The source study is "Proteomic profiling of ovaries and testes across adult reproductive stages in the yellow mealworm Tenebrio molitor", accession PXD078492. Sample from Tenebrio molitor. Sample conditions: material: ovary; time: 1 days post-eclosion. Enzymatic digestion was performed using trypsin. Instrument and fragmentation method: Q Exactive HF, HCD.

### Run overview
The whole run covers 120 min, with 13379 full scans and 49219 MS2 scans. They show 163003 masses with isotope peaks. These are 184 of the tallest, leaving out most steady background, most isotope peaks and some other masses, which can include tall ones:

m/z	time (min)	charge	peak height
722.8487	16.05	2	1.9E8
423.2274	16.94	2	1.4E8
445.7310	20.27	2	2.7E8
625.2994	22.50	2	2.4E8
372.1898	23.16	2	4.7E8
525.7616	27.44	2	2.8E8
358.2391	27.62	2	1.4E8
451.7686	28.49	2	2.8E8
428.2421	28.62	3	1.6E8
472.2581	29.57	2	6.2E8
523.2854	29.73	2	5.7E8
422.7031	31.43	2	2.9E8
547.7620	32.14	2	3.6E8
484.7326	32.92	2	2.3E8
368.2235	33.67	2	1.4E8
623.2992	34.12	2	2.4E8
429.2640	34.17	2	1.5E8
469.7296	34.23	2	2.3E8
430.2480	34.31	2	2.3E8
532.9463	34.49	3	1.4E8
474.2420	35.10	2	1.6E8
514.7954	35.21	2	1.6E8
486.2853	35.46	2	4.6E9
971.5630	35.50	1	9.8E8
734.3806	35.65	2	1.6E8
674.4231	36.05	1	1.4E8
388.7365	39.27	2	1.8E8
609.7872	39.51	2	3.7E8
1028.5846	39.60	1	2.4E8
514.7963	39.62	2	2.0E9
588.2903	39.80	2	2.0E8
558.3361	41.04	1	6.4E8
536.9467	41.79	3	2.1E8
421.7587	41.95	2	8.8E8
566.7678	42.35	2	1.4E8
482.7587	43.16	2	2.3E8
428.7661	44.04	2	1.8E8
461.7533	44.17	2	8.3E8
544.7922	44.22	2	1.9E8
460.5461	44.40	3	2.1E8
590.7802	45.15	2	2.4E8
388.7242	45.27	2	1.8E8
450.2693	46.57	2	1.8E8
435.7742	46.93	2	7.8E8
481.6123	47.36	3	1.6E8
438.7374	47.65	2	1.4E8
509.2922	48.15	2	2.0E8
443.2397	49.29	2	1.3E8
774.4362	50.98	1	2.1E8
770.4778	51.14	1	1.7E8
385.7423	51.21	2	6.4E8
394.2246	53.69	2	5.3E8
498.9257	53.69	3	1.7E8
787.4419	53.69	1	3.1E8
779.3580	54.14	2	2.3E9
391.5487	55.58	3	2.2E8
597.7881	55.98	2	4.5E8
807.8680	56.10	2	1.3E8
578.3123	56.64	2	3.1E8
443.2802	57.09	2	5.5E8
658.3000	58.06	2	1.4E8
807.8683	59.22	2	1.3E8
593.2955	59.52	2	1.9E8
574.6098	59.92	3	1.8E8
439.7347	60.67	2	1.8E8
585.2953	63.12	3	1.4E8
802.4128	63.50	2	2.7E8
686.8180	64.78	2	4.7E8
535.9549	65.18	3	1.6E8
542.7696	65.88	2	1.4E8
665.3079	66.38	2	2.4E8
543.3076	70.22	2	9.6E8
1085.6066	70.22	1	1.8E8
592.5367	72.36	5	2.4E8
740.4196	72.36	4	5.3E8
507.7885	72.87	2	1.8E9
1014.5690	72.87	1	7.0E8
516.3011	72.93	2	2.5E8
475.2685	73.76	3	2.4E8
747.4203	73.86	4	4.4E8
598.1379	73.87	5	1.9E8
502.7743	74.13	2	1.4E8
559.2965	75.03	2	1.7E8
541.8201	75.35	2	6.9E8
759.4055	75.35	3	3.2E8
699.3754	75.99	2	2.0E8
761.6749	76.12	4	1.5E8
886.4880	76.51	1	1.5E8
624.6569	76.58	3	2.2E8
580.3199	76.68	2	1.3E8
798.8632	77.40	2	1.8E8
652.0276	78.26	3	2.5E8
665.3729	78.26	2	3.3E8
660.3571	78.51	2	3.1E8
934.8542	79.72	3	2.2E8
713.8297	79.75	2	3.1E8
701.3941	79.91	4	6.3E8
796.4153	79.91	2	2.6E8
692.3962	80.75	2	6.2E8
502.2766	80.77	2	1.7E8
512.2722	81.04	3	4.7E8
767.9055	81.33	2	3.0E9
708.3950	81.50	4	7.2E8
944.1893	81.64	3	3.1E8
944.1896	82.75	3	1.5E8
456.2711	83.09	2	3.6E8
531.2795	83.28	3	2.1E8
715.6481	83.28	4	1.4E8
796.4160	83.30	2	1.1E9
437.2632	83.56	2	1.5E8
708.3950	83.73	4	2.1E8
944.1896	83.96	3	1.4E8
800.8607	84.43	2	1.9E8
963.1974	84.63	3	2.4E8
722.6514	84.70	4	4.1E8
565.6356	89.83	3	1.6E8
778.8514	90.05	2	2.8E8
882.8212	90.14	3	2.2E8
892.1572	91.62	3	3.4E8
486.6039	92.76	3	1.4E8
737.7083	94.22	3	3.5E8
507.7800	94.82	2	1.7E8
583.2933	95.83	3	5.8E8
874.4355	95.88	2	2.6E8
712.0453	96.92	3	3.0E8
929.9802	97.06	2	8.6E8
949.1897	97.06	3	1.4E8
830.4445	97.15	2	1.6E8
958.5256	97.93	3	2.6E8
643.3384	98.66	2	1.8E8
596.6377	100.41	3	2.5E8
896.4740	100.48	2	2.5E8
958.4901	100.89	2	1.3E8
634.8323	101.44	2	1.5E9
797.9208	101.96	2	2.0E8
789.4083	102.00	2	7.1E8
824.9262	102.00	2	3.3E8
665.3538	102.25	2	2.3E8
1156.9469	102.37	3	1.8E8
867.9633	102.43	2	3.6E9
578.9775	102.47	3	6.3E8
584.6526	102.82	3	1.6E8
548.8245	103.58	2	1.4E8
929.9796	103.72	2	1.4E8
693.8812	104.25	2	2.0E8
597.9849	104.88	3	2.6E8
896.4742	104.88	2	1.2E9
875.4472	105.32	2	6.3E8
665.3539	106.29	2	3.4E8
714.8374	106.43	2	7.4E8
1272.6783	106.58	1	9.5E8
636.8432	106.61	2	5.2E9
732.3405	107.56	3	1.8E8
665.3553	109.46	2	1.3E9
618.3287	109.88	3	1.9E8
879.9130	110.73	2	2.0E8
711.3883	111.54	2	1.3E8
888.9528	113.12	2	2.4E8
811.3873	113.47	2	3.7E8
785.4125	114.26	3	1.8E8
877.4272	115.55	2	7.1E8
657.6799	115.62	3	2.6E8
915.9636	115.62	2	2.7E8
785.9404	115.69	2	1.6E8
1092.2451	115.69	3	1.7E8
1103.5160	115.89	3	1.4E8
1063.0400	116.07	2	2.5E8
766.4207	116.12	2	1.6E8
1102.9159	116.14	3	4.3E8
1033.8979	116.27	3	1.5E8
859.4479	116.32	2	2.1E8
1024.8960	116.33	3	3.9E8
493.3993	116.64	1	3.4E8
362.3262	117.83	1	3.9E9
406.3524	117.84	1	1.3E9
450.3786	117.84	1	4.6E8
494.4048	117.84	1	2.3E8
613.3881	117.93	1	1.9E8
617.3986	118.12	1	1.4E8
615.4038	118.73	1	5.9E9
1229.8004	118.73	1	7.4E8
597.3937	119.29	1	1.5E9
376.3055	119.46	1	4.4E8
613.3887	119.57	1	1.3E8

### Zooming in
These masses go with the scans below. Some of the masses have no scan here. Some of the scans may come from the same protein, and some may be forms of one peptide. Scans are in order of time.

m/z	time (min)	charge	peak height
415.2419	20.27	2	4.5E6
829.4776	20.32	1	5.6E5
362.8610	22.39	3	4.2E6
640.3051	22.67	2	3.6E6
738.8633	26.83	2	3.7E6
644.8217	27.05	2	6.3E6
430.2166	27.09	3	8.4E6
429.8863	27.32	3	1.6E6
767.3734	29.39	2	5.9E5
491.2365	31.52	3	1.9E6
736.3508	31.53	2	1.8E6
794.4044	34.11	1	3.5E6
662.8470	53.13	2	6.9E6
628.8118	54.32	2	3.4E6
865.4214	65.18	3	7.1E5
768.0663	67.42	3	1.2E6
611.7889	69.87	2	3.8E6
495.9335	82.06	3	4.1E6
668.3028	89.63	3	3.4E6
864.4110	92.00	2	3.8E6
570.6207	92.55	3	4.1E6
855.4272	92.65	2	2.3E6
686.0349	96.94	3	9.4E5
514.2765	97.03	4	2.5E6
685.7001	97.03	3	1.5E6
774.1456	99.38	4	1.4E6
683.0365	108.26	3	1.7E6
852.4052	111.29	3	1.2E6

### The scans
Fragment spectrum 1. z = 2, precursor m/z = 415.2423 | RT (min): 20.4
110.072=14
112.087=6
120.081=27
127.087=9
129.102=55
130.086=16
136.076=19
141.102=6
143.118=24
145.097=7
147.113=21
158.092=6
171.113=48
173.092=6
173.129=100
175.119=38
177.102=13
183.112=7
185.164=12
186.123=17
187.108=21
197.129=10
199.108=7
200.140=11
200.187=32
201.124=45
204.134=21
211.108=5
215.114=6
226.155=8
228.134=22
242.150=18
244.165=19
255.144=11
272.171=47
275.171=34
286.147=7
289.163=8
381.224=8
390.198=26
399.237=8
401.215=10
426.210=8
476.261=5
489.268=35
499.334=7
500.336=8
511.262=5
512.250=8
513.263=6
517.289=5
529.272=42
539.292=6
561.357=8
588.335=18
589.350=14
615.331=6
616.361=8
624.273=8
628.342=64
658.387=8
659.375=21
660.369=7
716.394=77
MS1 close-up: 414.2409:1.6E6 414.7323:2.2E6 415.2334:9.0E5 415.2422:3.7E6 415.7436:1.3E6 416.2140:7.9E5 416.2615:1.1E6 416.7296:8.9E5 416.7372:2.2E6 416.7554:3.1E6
Top hit: IGAVVDAGK
Conf.: 99%
From: Spectrin alpha chain (GEV33_009626, A0A8J6HEM6)
Assigned peaks: 147.113: y_1; 204.134: y_2; 275.171: y_3; 390.198: y_4; 489.268: y_5; 588.335: y_6; 659.375: y_7; 716.394: y_8; 171.113: b_2; 242.150: b_3; 129.102: y_1-H2O; 130.086: y_1-NH3; 186.123: y_2-H2O; 187.108: y_2-NH3; 143.118: a_2; 228.134: internal-GAV

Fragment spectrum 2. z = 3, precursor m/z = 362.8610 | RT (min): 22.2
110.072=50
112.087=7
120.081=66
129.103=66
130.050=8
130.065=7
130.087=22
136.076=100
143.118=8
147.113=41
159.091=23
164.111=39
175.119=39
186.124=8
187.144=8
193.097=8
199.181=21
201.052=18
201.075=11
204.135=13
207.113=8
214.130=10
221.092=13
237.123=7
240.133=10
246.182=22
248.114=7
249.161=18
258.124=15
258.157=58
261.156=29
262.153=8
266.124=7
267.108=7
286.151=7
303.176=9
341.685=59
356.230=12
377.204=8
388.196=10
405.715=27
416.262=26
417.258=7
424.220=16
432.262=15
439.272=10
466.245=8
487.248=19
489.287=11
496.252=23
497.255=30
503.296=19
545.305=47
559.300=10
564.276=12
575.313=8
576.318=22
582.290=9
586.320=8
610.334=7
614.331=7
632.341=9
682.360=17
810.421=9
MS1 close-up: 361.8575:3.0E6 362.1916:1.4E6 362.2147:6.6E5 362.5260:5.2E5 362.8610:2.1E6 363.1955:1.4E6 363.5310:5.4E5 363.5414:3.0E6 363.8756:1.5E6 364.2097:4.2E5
Top hit: LYGAHEIQR
Conf.: 99%
From: Spectrin alpha chain (GEV33_009626, A0A8J6HEM6)
Assigned peaks: 175.119: y_1; 303.176: y_2; 416.262: y_3; 545.305: y_4; 682.360: y_5; 341.685: y_5(2+); 377.204: y_6(2+); 810.421: y_7; 405.715: y_7(2+); 487.248: y_8(2+); 286.151: y_2-NH3; 249.161: a_2; 266.124: internal-GAH; 110.072: H immonium; 112.087: R-NH3 immonium; 136.076: Y immonium
Probably co-isolated: KQVTEAWVK/3 at m/z 363.54, with 147.113: y_1; 246.182: y_2; 356.230: b_3; 432.262: y_3; 503.296: y_4; 586.320: b_5; 632.341: y_5

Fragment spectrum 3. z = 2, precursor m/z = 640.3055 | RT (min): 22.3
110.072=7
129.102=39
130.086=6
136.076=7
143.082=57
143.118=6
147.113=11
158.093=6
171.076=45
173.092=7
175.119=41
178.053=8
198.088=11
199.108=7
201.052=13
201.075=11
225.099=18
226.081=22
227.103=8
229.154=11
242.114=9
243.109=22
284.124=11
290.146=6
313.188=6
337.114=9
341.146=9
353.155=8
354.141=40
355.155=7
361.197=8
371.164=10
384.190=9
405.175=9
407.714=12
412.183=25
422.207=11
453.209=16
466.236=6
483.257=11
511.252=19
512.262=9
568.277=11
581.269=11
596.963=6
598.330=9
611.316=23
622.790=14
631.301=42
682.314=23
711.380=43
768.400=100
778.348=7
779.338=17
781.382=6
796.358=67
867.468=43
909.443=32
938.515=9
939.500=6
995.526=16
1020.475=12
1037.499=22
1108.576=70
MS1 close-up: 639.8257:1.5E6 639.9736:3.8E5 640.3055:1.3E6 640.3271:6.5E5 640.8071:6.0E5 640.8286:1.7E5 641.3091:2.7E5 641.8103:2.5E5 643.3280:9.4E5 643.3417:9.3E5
Top hit: QNQINTQYDR
Conf.: 99%
From: Spectrin alpha chain (GEV33_009626, A0A8J6HEM6)
Assigned peaks: 175.119: y_1; 290.146: y_2; 453.209: y_3; 581.269: y_4; 682.314: y_5; 796.358: y_6; 909.443: y_7; 1037.499: y_8; 243.109: b_2; 371.164: b_3; 158.093: y_1-NH3; 778.348: y_6-H2O; 779.338: y_6-NH3; 1020.475: y_8-NH3; 225.099: b_2-H2O; 226.081: b_2-NH3; 353.155: b_3-H2O; 354.141: b_3-NH3; 466.236: b_4-H2O; 631.301: precursor-H2O(2+); 136.076: Y immonium

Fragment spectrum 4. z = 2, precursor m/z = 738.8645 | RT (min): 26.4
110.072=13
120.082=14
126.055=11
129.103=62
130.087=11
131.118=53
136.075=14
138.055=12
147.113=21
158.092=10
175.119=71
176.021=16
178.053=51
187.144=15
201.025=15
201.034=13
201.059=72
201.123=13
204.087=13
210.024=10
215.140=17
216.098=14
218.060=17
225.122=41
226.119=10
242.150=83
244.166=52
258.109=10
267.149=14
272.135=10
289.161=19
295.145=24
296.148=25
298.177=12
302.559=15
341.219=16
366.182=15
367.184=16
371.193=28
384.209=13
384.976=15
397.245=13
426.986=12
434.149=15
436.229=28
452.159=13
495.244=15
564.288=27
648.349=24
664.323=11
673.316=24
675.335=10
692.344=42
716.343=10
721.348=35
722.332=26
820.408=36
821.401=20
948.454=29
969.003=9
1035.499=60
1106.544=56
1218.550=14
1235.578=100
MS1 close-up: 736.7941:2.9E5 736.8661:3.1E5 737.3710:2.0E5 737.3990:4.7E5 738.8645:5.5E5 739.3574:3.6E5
Top hit: LQEASQQQQFNR
Conf.: 99%
From: Spectrin alpha chain (GEV33_009626, A0A8J6HEM6)
Assigned peaks: 175.119: y_1; 289.161: y_2; 436.229: y_3; 564.288: y_4; 692.344: y_5; 820.408: y_6; 948.454: y_7; 1035.499: y_8; 1106.544: y_9; 1235.578: y_10; 242.150: b_2; 371.193: b_3; 158.092: y_1-NH3; 272.135: y_2-NH3; 1218.550: y_10-NH3; 673.316: y_11-H2O(2+); 225.122: b_2-NH3; 216.098: internal-SQ; 258.109: internal-QE; 120.082: F immonium

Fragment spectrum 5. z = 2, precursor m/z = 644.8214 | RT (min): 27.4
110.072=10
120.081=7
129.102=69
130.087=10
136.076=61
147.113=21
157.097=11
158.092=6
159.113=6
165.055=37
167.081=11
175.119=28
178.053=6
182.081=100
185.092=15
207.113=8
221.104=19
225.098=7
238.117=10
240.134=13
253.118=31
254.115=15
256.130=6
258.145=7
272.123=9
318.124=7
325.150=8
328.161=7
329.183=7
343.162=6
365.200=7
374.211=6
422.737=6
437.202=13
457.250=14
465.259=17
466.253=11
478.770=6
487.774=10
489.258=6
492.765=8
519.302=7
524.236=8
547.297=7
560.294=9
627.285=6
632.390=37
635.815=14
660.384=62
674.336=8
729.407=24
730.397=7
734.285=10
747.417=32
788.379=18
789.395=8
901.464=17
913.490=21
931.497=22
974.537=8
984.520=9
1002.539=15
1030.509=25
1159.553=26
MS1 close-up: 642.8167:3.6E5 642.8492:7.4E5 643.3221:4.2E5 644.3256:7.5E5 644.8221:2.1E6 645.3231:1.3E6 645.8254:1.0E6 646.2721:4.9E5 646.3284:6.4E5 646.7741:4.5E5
Top hit: KEELNNAWQR at M+1
Conf.: 90%
From: Spectrin alpha chain (GEV33_009626, A0A8J6HEM6)
Assigned peaks: 175.119: y_1; 489.258: y_3; 560.294: y_4; 674.336: y_5; 788.379: y_6; 901.464: y_7; 1030.509: y_8; 1159.553: y_9; 258.145: b_2; 158.092: y_1-NH3; 240.134: b_2-H2O; 635.815: precursor-NH3(2+)

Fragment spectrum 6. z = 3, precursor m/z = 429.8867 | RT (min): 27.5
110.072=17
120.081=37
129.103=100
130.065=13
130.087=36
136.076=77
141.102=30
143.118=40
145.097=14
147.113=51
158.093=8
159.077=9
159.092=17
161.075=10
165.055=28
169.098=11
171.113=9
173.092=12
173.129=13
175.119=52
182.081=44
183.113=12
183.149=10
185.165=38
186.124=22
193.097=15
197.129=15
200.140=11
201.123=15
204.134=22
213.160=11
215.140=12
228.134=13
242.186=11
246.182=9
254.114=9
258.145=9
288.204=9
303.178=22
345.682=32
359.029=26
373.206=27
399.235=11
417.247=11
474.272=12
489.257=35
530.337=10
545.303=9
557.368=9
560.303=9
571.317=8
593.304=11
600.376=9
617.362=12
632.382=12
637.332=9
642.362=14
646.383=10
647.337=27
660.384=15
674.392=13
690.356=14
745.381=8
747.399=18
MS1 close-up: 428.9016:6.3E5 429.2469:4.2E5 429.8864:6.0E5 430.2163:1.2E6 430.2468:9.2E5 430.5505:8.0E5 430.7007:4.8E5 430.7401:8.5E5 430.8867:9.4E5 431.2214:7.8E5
Top hit: KEELNNAWQR
Conf.: 90%
From: Spectrin alpha chain (GEV33_009626, A0A8J6HEM6)
Assigned peaks: 175.119: y_1; 303.178: y_2; 489.257: y_3; 258.145: b_2; 158.093: y_1-NH3; 159.092: W immonium

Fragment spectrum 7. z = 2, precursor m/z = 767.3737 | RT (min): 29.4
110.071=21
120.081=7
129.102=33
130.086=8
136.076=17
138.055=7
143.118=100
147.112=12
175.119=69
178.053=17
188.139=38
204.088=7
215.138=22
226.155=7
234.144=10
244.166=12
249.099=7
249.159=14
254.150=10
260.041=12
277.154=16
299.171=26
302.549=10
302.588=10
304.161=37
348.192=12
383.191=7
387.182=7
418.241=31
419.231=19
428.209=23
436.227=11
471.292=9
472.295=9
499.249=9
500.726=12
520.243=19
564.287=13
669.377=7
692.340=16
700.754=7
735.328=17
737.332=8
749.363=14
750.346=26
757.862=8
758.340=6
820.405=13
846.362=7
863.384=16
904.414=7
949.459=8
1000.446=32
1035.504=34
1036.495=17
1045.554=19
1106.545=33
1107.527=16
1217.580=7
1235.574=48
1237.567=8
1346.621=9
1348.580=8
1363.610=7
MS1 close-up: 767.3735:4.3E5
Compared with scan 4, this peptide measures about 57.02 Da heavier. The peaks in common include scan 4's y_1, y_3, y_4, y_5, y_6, y_8, y_9 and y_10. Moved by the same mass: scan 4's b_2 to 299.171, b_3 to 428.209.
Top hit: [Carbamidomethyl]-LQEASQQQQFNR
Conf.: 85%
From: Spectrin alpha chain (GEV33_009626, A0A8J6HEM6)
Assigned peaks: 175.119: y_1; 436.227: y_3; 564.287: y_4; 692.340: y_5; 820.405: y_6; 1035.504: y_8; 1106.545: y_9; 1235.574: y_10; 1363.610: y_11; 299.171: b_2; 428.209: b_3; 499.249: b_4; 1217.580: y_10-H2O; 1346.621: y_11-NH3; 143.118: a_1; 120.081: F immonium

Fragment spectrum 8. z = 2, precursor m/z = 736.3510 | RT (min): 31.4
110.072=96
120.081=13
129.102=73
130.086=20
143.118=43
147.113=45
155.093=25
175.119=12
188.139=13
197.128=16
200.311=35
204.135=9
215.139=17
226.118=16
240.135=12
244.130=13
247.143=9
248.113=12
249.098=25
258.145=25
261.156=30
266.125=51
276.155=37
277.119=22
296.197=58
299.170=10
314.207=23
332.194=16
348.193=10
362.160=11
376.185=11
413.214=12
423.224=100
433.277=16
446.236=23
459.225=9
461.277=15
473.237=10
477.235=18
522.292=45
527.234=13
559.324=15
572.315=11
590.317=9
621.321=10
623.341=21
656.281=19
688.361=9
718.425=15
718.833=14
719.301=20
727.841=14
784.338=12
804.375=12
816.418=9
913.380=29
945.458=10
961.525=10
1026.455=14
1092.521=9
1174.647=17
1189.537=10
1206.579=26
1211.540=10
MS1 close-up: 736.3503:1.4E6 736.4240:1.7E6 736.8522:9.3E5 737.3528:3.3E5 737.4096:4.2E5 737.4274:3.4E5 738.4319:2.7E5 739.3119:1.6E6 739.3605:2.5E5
Top hit: HQNFEQELNANK
Conf.: 99%
From: Spectrin alpha chain (GEV33_009626, A0A8J6HEM6)
Assigned peaks: 147.113: y_1; 261.156: y_2; 332.194: y_3; 446.236: y_4; 559.324: y_5; 688.361: y_6; 816.418: y_7; 945.458: y_8; 473.237: y_8(2+); 1092.521: y_9; 1206.579: y_10; 266.125: b_2; 527.234: b_4; 656.281: b_5; 784.338: b_6; 913.380: b_7; 1026.455: b_8; 1211.540: b_10; 129.102: y_1-H2O; 130.086: y_1-NH3; 244.130: y_2-NH3; 1189.537: y_10-NH3; 248.113: b_2-H2O; 249.098: b_2-NH3; 362.160: b_3-H2O; 727.841: precursor-NH3(2+); 277.119: internal-FE; 299.170: internal-LNA; 413.214: internal-LNAN; 110.072: H immonium; 120.081: F immonium

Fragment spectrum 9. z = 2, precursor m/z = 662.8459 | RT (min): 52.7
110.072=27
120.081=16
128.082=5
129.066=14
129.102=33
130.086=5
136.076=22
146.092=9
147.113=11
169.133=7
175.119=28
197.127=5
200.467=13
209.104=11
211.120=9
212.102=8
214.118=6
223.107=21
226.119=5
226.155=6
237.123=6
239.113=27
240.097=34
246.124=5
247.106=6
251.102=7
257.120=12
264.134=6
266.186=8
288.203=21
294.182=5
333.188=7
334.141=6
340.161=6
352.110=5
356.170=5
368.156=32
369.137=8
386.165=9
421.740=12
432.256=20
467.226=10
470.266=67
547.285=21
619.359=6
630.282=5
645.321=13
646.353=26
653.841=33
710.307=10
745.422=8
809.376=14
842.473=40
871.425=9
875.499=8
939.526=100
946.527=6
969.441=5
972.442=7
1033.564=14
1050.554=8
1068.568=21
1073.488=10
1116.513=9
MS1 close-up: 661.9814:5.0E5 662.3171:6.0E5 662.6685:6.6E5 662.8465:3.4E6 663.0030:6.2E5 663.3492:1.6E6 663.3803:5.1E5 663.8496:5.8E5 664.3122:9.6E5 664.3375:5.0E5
Top hit: QQEPPVVDVTGR
Conf.: 99%
From: Spectrin alpha chain (GEV33_009626, A0A8J6HEM6)
Assigned peaks: 175.119: y_1; 333.188: y_3; 432.256: y_4; 547.285: y_5; 646.353: y_6; 745.422: y_7; 842.473: y_8; 421.740: y_8(2+); 939.526: y_9; 470.266: y_9(2+); 1068.568: y_10; 386.165: b_3; 1050.554: y_10-H2O; 239.113: b_2-H2O; 240.097: b_2-NH3; 368.156: b_3-H2O; 369.137: b_3-NH3; 653.841: precursor-H2O(2+); 169.133: internal-PV-CO; 197.127: internal-PV; 294.182: internal-PPV

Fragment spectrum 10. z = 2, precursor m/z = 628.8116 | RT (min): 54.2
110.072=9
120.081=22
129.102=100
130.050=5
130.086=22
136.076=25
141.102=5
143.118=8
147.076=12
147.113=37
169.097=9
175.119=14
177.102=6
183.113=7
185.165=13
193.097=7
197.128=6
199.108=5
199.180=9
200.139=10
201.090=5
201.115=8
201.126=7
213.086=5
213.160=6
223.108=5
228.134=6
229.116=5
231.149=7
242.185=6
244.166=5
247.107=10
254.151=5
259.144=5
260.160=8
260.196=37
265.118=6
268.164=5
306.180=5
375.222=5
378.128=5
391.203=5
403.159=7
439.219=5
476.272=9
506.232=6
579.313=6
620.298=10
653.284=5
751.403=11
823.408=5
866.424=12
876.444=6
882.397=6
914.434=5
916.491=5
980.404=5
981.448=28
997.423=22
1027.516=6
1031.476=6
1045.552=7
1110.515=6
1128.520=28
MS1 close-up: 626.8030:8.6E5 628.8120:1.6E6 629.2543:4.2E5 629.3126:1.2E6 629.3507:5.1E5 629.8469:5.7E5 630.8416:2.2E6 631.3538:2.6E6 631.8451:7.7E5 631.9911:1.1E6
Top hit: KFDDFQTDLK
Conf.: 99%
From: Spectrin alpha chain (GEV33_009626, A0A8J6HEM6)
Assigned peaks: 147.113: y_1; 260.196: y_2; 375.222: y_3; 476.272: y_4; 751.403: y_6; 866.424: y_7; 981.448: y_8; 1128.520: y_9; 391.203: b_3; 506.232: b_4; 653.284: b_5; 882.397: b_7; 997.423: b_8; 1110.515: b_9; 129.102: y_1-H2O; 130.086: y_1-NH3; 242.185: y_2-H2O; 259.144: b_2-NH3; 980.404: b_8-NH3; 620.298: precursor-NH3(2+); 229.116: internal-DL; 378.128: internal-FDD; 120.081: F immonium

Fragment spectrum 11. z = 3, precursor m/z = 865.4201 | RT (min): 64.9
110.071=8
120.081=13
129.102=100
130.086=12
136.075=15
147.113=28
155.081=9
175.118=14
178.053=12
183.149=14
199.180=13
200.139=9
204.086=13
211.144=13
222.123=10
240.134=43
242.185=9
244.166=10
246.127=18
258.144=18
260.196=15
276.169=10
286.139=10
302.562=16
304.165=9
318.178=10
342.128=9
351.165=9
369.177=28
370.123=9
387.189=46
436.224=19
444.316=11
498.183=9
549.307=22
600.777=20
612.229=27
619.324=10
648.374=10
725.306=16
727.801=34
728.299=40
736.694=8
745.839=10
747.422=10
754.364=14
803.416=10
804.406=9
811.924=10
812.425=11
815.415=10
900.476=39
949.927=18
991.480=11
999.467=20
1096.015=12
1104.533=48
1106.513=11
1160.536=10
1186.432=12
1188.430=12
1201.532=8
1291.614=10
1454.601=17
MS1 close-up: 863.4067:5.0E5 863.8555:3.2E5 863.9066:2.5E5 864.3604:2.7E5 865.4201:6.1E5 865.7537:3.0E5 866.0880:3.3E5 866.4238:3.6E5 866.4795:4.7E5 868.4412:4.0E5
Top hit: EKEPIVNNTDYGKDEDSSEALLK
Conf.: 99%
From: Spectrin alpha chain (GEV33_009626, A0A8J6HEM6)
Assigned peaks: 147.113: y_1; 260.196: y_2; 444.316: y_4; 747.422: y_7; 991.480: y_9; 1106.513: y_10; 949.927: y_17(2+); 999.467: y_18(2+); 1104.533: y_20(2+); 736.694: y_20(3+); 258.144: b_2; 387.189: b_3; 129.102: y_1-H2O; 130.086: y_1-NH3; 242.185: y_2-H2O; 1096.015: y_20-NH3(2+); 1160.536: y_21-NH3(2+); 240.134: b_2-H2O; 369.177: b_3-H2O; 136.075: Y immonium

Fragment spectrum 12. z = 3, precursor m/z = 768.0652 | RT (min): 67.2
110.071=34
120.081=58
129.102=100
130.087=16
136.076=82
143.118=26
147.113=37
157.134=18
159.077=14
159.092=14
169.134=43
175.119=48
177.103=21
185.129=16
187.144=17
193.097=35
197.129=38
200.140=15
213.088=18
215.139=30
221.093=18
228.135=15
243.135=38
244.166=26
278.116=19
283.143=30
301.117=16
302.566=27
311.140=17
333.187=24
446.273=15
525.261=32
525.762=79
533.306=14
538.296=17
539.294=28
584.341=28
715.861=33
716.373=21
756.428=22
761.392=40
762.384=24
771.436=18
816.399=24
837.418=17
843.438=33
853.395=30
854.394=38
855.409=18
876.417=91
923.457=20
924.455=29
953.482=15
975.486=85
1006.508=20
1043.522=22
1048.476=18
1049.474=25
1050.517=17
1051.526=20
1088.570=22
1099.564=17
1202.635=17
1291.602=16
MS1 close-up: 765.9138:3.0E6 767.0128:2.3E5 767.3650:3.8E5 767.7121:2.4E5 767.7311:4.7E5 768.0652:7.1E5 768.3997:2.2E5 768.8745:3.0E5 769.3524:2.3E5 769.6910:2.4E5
Top hit: KVDAGLTASQQNLVDNNSISAR at M+1
Conf.: 98%
From: Spectrin alpha chain (GEV33_009626, A0A8J6HEM6)
Assigned peaks: 175.119: y_1; 333.187: y_3; 446.273: y_4; 533.306: y_5; 761.392: y_7; 876.417: y_8; 975.486: y_9; 1088.570: y_10; 584.341: b_6; 756.428: b_8; 1099.564: b_11; 762.384: b_15-NH3(2+)

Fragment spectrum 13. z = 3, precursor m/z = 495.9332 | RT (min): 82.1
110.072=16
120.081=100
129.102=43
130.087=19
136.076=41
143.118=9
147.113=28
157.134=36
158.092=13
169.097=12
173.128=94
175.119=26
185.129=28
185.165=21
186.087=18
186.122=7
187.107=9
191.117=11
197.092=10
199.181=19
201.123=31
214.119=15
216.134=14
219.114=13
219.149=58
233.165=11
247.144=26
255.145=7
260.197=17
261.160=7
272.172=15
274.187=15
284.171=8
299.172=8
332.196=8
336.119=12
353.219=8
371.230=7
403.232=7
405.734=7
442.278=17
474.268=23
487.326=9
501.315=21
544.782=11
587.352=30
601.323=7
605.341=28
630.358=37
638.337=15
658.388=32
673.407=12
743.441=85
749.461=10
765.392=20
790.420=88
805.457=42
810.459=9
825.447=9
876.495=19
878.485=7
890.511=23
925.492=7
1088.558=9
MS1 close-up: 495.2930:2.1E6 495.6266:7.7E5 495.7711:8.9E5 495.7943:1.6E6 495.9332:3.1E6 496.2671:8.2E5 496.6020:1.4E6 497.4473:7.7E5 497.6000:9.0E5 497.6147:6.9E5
Top hit: VNALYDHWVQLK
Conf.: 99%
From: Spectrin alpha chain (GEV33_009626, A0A8J6HEM6)
Assigned peaks: 147.113: y_1; 260.197: y_2; 487.326: y_4; 673.407: y_5; 810.459: y_6; 405.734: y_6(2+); 925.492: y_7; 1088.558: y_8; 544.782: y_8(2+); 601.323: y_9(2+); 214.119: b_2; 129.102: y_1-H2O; 130.087: y_1-NH3; 371.230: y_3-NH3; 197.092: b_2-NH3; 186.122: a_2; 110.072: H immonium; 136.076: Y immonium
Probably co-isolated: IAFALAEVR/2 at m/z 495.29, with 175.119: y_1; 185.129: b_2; 274.187: y_2; 332.196: b_3; 403.232: b_4; 474.268: y_4; 587.352: y_5; 658.388: y_6; 805.457: y_7; 876.495: y_8

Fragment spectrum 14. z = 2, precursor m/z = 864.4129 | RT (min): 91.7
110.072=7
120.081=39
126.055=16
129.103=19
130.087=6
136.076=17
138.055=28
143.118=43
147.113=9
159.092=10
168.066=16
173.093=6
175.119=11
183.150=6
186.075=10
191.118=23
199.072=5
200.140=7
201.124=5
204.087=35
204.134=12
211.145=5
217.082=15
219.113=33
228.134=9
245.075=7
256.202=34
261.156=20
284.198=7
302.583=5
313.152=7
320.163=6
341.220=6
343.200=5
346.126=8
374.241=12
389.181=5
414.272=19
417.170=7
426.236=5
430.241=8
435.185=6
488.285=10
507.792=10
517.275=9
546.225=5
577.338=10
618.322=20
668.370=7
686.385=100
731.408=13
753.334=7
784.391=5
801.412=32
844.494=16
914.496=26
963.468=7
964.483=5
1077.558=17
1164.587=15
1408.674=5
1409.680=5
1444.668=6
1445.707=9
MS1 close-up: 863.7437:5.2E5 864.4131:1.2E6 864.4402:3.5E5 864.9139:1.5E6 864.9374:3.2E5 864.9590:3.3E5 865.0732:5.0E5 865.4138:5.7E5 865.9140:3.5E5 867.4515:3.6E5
Top hit: FATDESYLDPTNLGGK
Conf.: 99%
From: Spectrin alpha chain (GEV33_009626, A0A8J6HEM6)
Assigned peaks: 147.113: y_1; 204.134: y_2; 261.156: y_3; 374.241: y_4; 488.285: y_5; 686.385: y_7; 801.412: y_8; 914.496: y_9; 1077.558: y_10; 1164.587: y_11; 219.113: b_2; 320.163: b_3; 435.185: b_4; 129.103: y_1-H2O; 130.087: y_1-NH3; 668.370: y_7-H2O; 784.391: y_8-NH3; 546.225: b_5-H2O; 191.118: a_2; 173.093: internal-AT; 199.072: internal-TD-H2O; 200.140: internal-NL-CO; 217.082: internal-TD; 228.134: internal-NL; 245.075: internal-DE; 313.152: internal-PTN; 346.126: internal-TDE; 426.236: internal-PTNL; 120.081: F immonium; 136.076: Y immonium

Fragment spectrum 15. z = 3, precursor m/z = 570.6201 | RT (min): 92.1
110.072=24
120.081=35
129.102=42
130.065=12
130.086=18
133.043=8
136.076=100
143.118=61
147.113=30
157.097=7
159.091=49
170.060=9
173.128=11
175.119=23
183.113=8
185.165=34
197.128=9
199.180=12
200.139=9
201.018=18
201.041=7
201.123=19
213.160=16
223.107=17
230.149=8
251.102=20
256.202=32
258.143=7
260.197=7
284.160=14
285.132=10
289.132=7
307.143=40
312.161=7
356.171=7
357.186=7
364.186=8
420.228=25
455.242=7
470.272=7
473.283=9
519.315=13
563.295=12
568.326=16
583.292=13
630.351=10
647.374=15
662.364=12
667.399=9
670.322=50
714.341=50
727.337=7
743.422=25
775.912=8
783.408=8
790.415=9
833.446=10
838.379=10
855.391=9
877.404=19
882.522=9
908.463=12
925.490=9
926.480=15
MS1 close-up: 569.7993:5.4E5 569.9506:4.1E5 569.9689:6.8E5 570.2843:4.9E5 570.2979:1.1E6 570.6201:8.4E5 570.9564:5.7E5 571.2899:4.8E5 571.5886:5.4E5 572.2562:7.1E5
Top hit: RAEIEDYWQSLTAK
Conf.: 99%
From: Spectrin alpha chain (GEV33_009626, A0A8J6HEM6)
Assigned peaks: 147.113: y_1; 519.315: y_5; 647.374: y_6; 833.446: y_7; 357.186: b_3; 470.272: b_4; 714.341: b_6; 877.404: b_7; 129.102: y_1-H2O; 130.086: y_1-NH3; 200.139: y_2-H2O; 201.123: y_2-NH3; 630.351: y_6-NH3; 136.076: Y immonium; 159.091: W immonium

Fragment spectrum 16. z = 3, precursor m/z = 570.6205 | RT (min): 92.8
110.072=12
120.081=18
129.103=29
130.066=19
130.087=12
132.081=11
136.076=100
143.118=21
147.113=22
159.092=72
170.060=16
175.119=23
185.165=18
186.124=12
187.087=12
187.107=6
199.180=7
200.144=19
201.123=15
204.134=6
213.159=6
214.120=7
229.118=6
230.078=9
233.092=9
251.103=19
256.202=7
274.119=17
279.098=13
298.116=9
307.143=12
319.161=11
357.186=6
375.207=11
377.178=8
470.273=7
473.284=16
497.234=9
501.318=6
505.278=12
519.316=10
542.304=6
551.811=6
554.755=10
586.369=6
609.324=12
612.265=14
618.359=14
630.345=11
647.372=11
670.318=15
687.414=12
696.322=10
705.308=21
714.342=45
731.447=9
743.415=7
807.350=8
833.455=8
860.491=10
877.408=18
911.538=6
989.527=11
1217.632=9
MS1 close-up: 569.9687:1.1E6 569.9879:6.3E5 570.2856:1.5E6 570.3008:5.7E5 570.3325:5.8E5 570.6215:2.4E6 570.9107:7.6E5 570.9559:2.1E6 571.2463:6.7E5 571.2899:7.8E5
The same precursor as scan 15. Recurring here: that scan's b_3, b_4, b_6, b_7, y_1, y_5, y_6 and y_7.
Top hit: RAEIEDYWQSLTAK
Conf.: 99%
From: Spectrin alpha chain (GEV33_009626, A0A8J6HEM6)
Assigned peaks: 147.113: y_1; 519.316: y_5; 647.372: y_6; 833.455: y_7; 357.186: b_3; 470.273: b_4; 714.342: b_6; 877.408: b_7; 696.322: b_11(2+); 129.103: y_1-H2O; 130.087: y_1-NH3; 201.123: y_2-NH3; 630.345: y_6-NH3; 136.076: Y immonium; 159.092: W immonium

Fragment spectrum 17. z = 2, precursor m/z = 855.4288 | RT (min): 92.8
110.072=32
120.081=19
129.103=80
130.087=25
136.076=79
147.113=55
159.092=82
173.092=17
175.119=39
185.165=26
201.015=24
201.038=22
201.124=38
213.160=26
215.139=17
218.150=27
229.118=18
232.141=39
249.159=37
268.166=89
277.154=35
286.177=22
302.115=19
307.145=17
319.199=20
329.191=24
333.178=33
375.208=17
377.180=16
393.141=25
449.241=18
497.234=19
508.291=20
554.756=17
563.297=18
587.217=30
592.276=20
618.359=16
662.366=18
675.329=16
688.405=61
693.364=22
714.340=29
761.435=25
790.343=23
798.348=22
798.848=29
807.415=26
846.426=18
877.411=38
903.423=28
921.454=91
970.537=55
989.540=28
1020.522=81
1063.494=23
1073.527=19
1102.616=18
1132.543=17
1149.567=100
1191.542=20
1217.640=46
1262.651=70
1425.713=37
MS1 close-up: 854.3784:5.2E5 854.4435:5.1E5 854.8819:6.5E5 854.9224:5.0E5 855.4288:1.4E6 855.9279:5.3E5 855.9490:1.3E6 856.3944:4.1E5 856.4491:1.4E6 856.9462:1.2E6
The same neutral mass as scan 16, at another charge and at about the same time. Recurring here: that scan's b_6, b_7 and y_1.
Top hit: RAEIEDYWQSLTAK
Conf.: 99%
From: Spectrin alpha chain (GEV33_009626, A0A8J6HEM6)
Assigned peaks: 147.113: y_1; 218.150: y_2; 319.199: y_3; 714.340: b_6; 877.411: b_7; 1063.494: b_8; 1191.542: b_9; 129.103: y_1-H2O; 130.087: y_1-NH3; 201.124: y_2-NH3; 329.191: a_3; 846.426: precursor-H2O(2+); 136.076: Y immonium; 159.092: W immonium
Probably co-isolated: ATIYLEVNNGQYLGR/2 at m/z 855.95, with 173.092: b_2; 175.119: y_1; 232.141: y_2; 286.177: b_3; 449.241: b_4; 508.291: y_4; 693.364: y_6; 807.415: y_7; 921.454: y_8; 1020.522: y_9; 1149.567: y_10; 1262.651: y_11; 1425.713: y_12

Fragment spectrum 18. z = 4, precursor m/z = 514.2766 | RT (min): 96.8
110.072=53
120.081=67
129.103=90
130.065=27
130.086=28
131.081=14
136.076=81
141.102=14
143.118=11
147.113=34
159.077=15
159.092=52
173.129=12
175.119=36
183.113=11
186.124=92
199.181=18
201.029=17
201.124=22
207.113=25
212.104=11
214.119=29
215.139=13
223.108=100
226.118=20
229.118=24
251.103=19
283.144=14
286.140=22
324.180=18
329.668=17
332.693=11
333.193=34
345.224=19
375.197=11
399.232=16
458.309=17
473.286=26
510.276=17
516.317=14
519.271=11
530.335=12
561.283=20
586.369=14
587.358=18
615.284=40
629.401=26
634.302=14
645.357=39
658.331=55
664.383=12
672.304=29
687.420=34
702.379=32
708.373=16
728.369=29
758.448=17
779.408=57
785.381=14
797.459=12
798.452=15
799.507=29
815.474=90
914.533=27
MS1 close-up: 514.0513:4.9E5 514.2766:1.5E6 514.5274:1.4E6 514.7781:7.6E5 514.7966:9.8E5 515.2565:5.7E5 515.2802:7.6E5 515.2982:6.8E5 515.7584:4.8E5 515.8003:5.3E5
Top hit: KGDLLHLLNSSNKDWWK
Conf.: 90%
From: Spectrin alpha chain (GEV33_009626, A0A8J6HEM6)
Assigned peaks: 147.113: y_1; 333.193: y_2; 519.271: y_3; 634.302: y_4; 186.124: b_2; 664.383: b_6; 332.693: b_6(2+); 129.103: y_1-H2O; 130.086: y_1-NH3; 283.144: b_3-H2O; 324.180: b_6-NH3(2+); 286.140: internal-GDL; 110.072: H immonium; 159.092: W immonium

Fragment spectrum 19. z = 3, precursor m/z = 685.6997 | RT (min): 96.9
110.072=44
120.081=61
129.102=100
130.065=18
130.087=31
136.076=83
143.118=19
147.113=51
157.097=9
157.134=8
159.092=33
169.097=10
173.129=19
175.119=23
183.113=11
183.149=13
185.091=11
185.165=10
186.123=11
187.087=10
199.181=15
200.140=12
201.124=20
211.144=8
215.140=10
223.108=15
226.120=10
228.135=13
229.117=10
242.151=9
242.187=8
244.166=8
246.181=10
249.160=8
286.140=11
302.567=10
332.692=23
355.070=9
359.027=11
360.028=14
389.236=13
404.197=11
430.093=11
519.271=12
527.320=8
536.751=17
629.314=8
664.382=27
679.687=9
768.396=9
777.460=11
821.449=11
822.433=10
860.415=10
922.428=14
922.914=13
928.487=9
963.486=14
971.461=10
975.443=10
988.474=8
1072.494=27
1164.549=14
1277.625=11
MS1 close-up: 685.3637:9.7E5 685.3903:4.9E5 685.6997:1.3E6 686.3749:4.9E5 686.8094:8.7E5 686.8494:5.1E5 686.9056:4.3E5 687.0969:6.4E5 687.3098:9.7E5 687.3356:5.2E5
Top hit: KGDLLHLLNSSNKDWWK at M+1
Conf.: 99%
From: Spectrin alpha chain (GEV33_009626, A0A8J6HEM6)
Assigned peaks: 147.113: y_1; 519.271: y_3; 963.486: y_7; 1164.549: y_9; 1277.625: y_10; 186.123: b_2; 527.320: b_5; 664.382: b_6; 332.692: b_6(2+); 777.460: b_7; 389.236: b_7(2+); 129.102: y_1-H2O; 130.087: y_1-NH3; 169.097: b_2-NH3; 679.687: precursor-NH3(3+); 286.140: internal-GDL; 110.072: H immonium; 159.092: W immonium

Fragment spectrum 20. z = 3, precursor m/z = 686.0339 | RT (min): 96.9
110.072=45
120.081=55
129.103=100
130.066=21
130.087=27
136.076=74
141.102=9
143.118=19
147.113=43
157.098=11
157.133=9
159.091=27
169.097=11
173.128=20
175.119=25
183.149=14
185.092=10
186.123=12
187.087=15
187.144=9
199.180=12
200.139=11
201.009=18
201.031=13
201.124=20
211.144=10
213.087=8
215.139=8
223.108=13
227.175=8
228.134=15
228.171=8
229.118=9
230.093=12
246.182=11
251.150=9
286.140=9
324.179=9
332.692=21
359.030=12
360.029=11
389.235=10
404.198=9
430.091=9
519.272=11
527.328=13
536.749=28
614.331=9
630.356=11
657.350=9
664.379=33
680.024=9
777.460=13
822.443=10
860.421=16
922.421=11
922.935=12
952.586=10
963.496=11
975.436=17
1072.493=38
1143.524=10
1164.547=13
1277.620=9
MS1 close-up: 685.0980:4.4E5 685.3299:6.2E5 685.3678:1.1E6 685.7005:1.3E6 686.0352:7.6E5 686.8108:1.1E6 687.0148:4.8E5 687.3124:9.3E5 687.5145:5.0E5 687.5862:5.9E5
Top hit: KGDLLHLLNSSNKDWWK at M+2
Conf.: 99%
From: Spectrin alpha chain (GEV33_009626, A0A8J6HEM6)
Assigned peaks: 147.113: y_1; 519.272: y_3; 1164.547: y_9; 1277.620: y_10; 963.496: y_16(2+); 186.123: b_2; 664.379: b_6; 332.692: b_6(2+); 777.460: b_7; 389.235: b_7(2+); 129.103: y_1-H2O; 130.087: y_1-NH3; 169.097: b_2-NH3; 324.179: b_6-NH3(2+); 286.140: internal-GDL; 110.072: H immonium; 159.091: W immonium

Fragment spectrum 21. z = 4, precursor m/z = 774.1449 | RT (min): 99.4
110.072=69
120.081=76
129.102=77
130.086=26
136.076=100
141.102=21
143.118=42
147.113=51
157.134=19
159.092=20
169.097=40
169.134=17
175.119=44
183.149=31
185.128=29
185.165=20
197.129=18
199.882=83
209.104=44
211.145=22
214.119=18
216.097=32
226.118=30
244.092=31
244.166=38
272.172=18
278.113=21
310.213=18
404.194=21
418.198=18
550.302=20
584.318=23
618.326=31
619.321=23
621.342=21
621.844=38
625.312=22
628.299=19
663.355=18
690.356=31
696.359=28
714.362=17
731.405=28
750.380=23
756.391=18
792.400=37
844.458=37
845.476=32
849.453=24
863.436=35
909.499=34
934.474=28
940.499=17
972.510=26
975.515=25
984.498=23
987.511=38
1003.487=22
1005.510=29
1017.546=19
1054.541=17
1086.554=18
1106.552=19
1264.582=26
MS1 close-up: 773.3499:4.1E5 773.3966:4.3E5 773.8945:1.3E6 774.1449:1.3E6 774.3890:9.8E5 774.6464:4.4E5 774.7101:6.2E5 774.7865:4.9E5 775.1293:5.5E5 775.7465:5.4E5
Top hit: HALLEADVASHQDRIESITAAANQFVER at M+2
Conf.: 90%
From: Spectrin alpha chain (GEV33_009626, A0A8J6HEM6)
Assigned peaks: 175.119: y_1; 550.302: y_4; 792.400: y_6; 863.436: y_7; 934.474: y_8; 1005.510: y_9; 1106.552: y_10; 1086.554: y_19(2+); 209.104: b_2; 750.380: b_7; 849.453: b_8; 696.359: b_19(3+); 987.511: y_9-H2O; 628.299: b_12-NH3(2+); 984.498: b_18-H2O(2+); 214.119: internal-AAA; 110.072: H immonium; 120.081: F immonium

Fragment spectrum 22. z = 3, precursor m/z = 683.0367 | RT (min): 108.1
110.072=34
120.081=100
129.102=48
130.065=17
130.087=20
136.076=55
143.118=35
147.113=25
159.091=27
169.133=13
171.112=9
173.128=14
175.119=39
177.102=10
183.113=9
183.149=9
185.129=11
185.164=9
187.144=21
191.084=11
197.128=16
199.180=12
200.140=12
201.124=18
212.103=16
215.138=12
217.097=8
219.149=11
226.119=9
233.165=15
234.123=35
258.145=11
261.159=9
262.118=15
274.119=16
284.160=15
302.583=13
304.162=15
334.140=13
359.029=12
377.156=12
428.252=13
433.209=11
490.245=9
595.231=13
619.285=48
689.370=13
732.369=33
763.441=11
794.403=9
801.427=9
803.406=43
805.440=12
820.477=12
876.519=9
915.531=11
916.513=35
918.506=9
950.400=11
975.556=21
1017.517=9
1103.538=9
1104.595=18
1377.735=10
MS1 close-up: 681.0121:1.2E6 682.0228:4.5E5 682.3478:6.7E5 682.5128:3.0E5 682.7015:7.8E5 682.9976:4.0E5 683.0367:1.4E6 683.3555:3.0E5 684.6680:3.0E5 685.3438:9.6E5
Top hit: LSTLASDKNSLLALWEER at M+1
Conf.: 90%
From: Spectrin alpha chain (GEV33_009626, A0A8J6HEM6)
Assigned peaks: 175.119: y_1; 304.162: y_2; 433.209: y_3; 619.285: y_4; 732.369: y_5; 803.406: y_6; 201.124: b_2; 1017.517: b_10; 183.113: b_2-H2O; 284.160: b_3-H2O; 173.128: a_2; 428.252: internal-NSLL; 159.091: W immonium

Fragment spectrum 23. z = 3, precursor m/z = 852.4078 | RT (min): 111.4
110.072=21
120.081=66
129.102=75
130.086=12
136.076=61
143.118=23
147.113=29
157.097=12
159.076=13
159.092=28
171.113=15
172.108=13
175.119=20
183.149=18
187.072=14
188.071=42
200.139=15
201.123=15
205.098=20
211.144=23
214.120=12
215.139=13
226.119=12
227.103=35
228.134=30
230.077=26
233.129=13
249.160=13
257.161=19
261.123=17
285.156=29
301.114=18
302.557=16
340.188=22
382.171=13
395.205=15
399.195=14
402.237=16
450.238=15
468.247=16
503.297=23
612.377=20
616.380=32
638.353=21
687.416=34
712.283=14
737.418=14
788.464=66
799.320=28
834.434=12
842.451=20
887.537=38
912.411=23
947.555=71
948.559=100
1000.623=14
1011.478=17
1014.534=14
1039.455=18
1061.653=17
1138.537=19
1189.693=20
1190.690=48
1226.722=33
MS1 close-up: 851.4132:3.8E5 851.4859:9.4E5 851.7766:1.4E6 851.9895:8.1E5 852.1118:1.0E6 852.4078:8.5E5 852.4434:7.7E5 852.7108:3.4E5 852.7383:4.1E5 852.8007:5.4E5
Top hit: DADETVAWIAEKDVVLSSDDYGR at M+1
Conf.: 75%
From: Spectrin alpha chain (GEV33_009626, A0A8J6HEM6), if the peptide is right
Assigned peaks: 175.119: y_1; 395.205: y_3; 712.283: y_6; 799.320: y_7; 912.411: y_8; 1011.478: y_9; 187.072: b_2; 159.076: a_2; 136.076: Y immonium; 159.092: W immonium

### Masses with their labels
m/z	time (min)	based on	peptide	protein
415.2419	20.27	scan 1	IGAVVDAGK	Spectrin alpha chain (A0A8J6HEM6)
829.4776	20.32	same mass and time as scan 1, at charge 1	IGAVVDAGK	Spectrin alpha chain (A0A8J6HEM6)
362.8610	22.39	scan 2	LYGAHEIQR	Spectrin alpha chain (A0A8J6HEM6)
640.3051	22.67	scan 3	QNQINTQYDR	Spectrin alpha chain (A0A8J6HEM6)
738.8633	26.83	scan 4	LQEASQQQQFNR	Spectrin alpha chain (A0A8J6HEM6)
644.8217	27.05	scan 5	KEELNNAWQR at M+1	Spectrin alpha chain (A0A8J6HEM6)
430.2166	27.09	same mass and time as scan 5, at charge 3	KEELNNAWQR at M+1	Spectrin alpha chain (A0A8J6HEM6)
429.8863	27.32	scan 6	KEELNNAWQR	Spectrin alpha chain (A0A8J6HEM6)
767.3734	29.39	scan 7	[Carbamidomethyl]-LQEASQQQQFNR	Spectrin alpha chain (A0A8J6HEM6)
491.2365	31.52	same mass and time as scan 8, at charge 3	HQNFEQELNANK	Spectrin alpha chain (A0A8J6HEM6)
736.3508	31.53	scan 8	HQNFEQELNANK	Spectrin alpha chain (A0A8J6HEM6)
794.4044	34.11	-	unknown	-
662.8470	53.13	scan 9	QQEPPVVDVTGR	Spectrin alpha chain (A0A8J6HEM6)
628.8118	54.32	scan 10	KFDDFQTDLK	Spectrin alpha chain (A0A8J6HEM6)
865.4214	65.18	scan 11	EKEPIVNNTDYGKDEDSSEALLK	Spectrin alpha chain (A0A8J6HEM6)
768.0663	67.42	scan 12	KVDAGLTASQQNLVDNNSISAR at M+1	Spectrin alpha chain (A0A8J6HEM6)
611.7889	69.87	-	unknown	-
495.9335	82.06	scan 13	VNALYDHWVQLK	Spectrin alpha chain (A0A8J6HEM6)
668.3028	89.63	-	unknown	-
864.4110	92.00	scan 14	FATDESYLDPTNLGGK	Spectrin alpha chain (A0A8J6HEM6)
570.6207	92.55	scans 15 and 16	RAEIEDYWQSLTAK	Spectrin alpha chain (A0A8J6HEM6)
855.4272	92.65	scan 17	RAEIEDYWQSLTAK	Spectrin alpha chain (A0A8J6HEM6)
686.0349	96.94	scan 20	KGDLLHLLNSSNKDWWK at M+2	Spectrin alpha chain (A0A8J6HEM6)
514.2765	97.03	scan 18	KGDLLHLLNSSNKDWWK	Spectrin alpha chain (A0A8J6HEM6)
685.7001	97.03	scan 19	KGDLLHLLNSSNKDWWK at M+1	Spectrin alpha chain (A0A8J6HEM6)
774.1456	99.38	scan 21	HALLEADVASHQDRIESITAAANQFVER at M+2	Spectrin alpha chain (A0A8J6HEM6)
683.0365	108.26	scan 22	LSTLASDKNSLLALWEER at M+1	Spectrin alpha chain (A0A8J6HEM6)
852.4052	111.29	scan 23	DADETVAWIAEKDVVLSSDDYGR at M+1 (uncertain)	Spectrin alpha chain (A0A8J6HEM6), if the peptide is right

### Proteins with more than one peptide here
- Scans 1, 2, 3, 4, 5, 6, 7, 8, 9, 10, 11, 12, 13, 14, 15, 16, 17, 18, 19, 20, 21 and 22: 16 peptides of Spectrin alpha chain (GEV33_009626, A0A8J6HEM6). These scans cover residues 234-243, 255-263, 340-353, 446-463, 599-614, 618-629, 678-689, 724-751, 844-852, 869-880, 912-934, 962-973, 994-1010, 1027-1058 and 1115-1124 of its 2415 residues. Scan 23 may belong here too.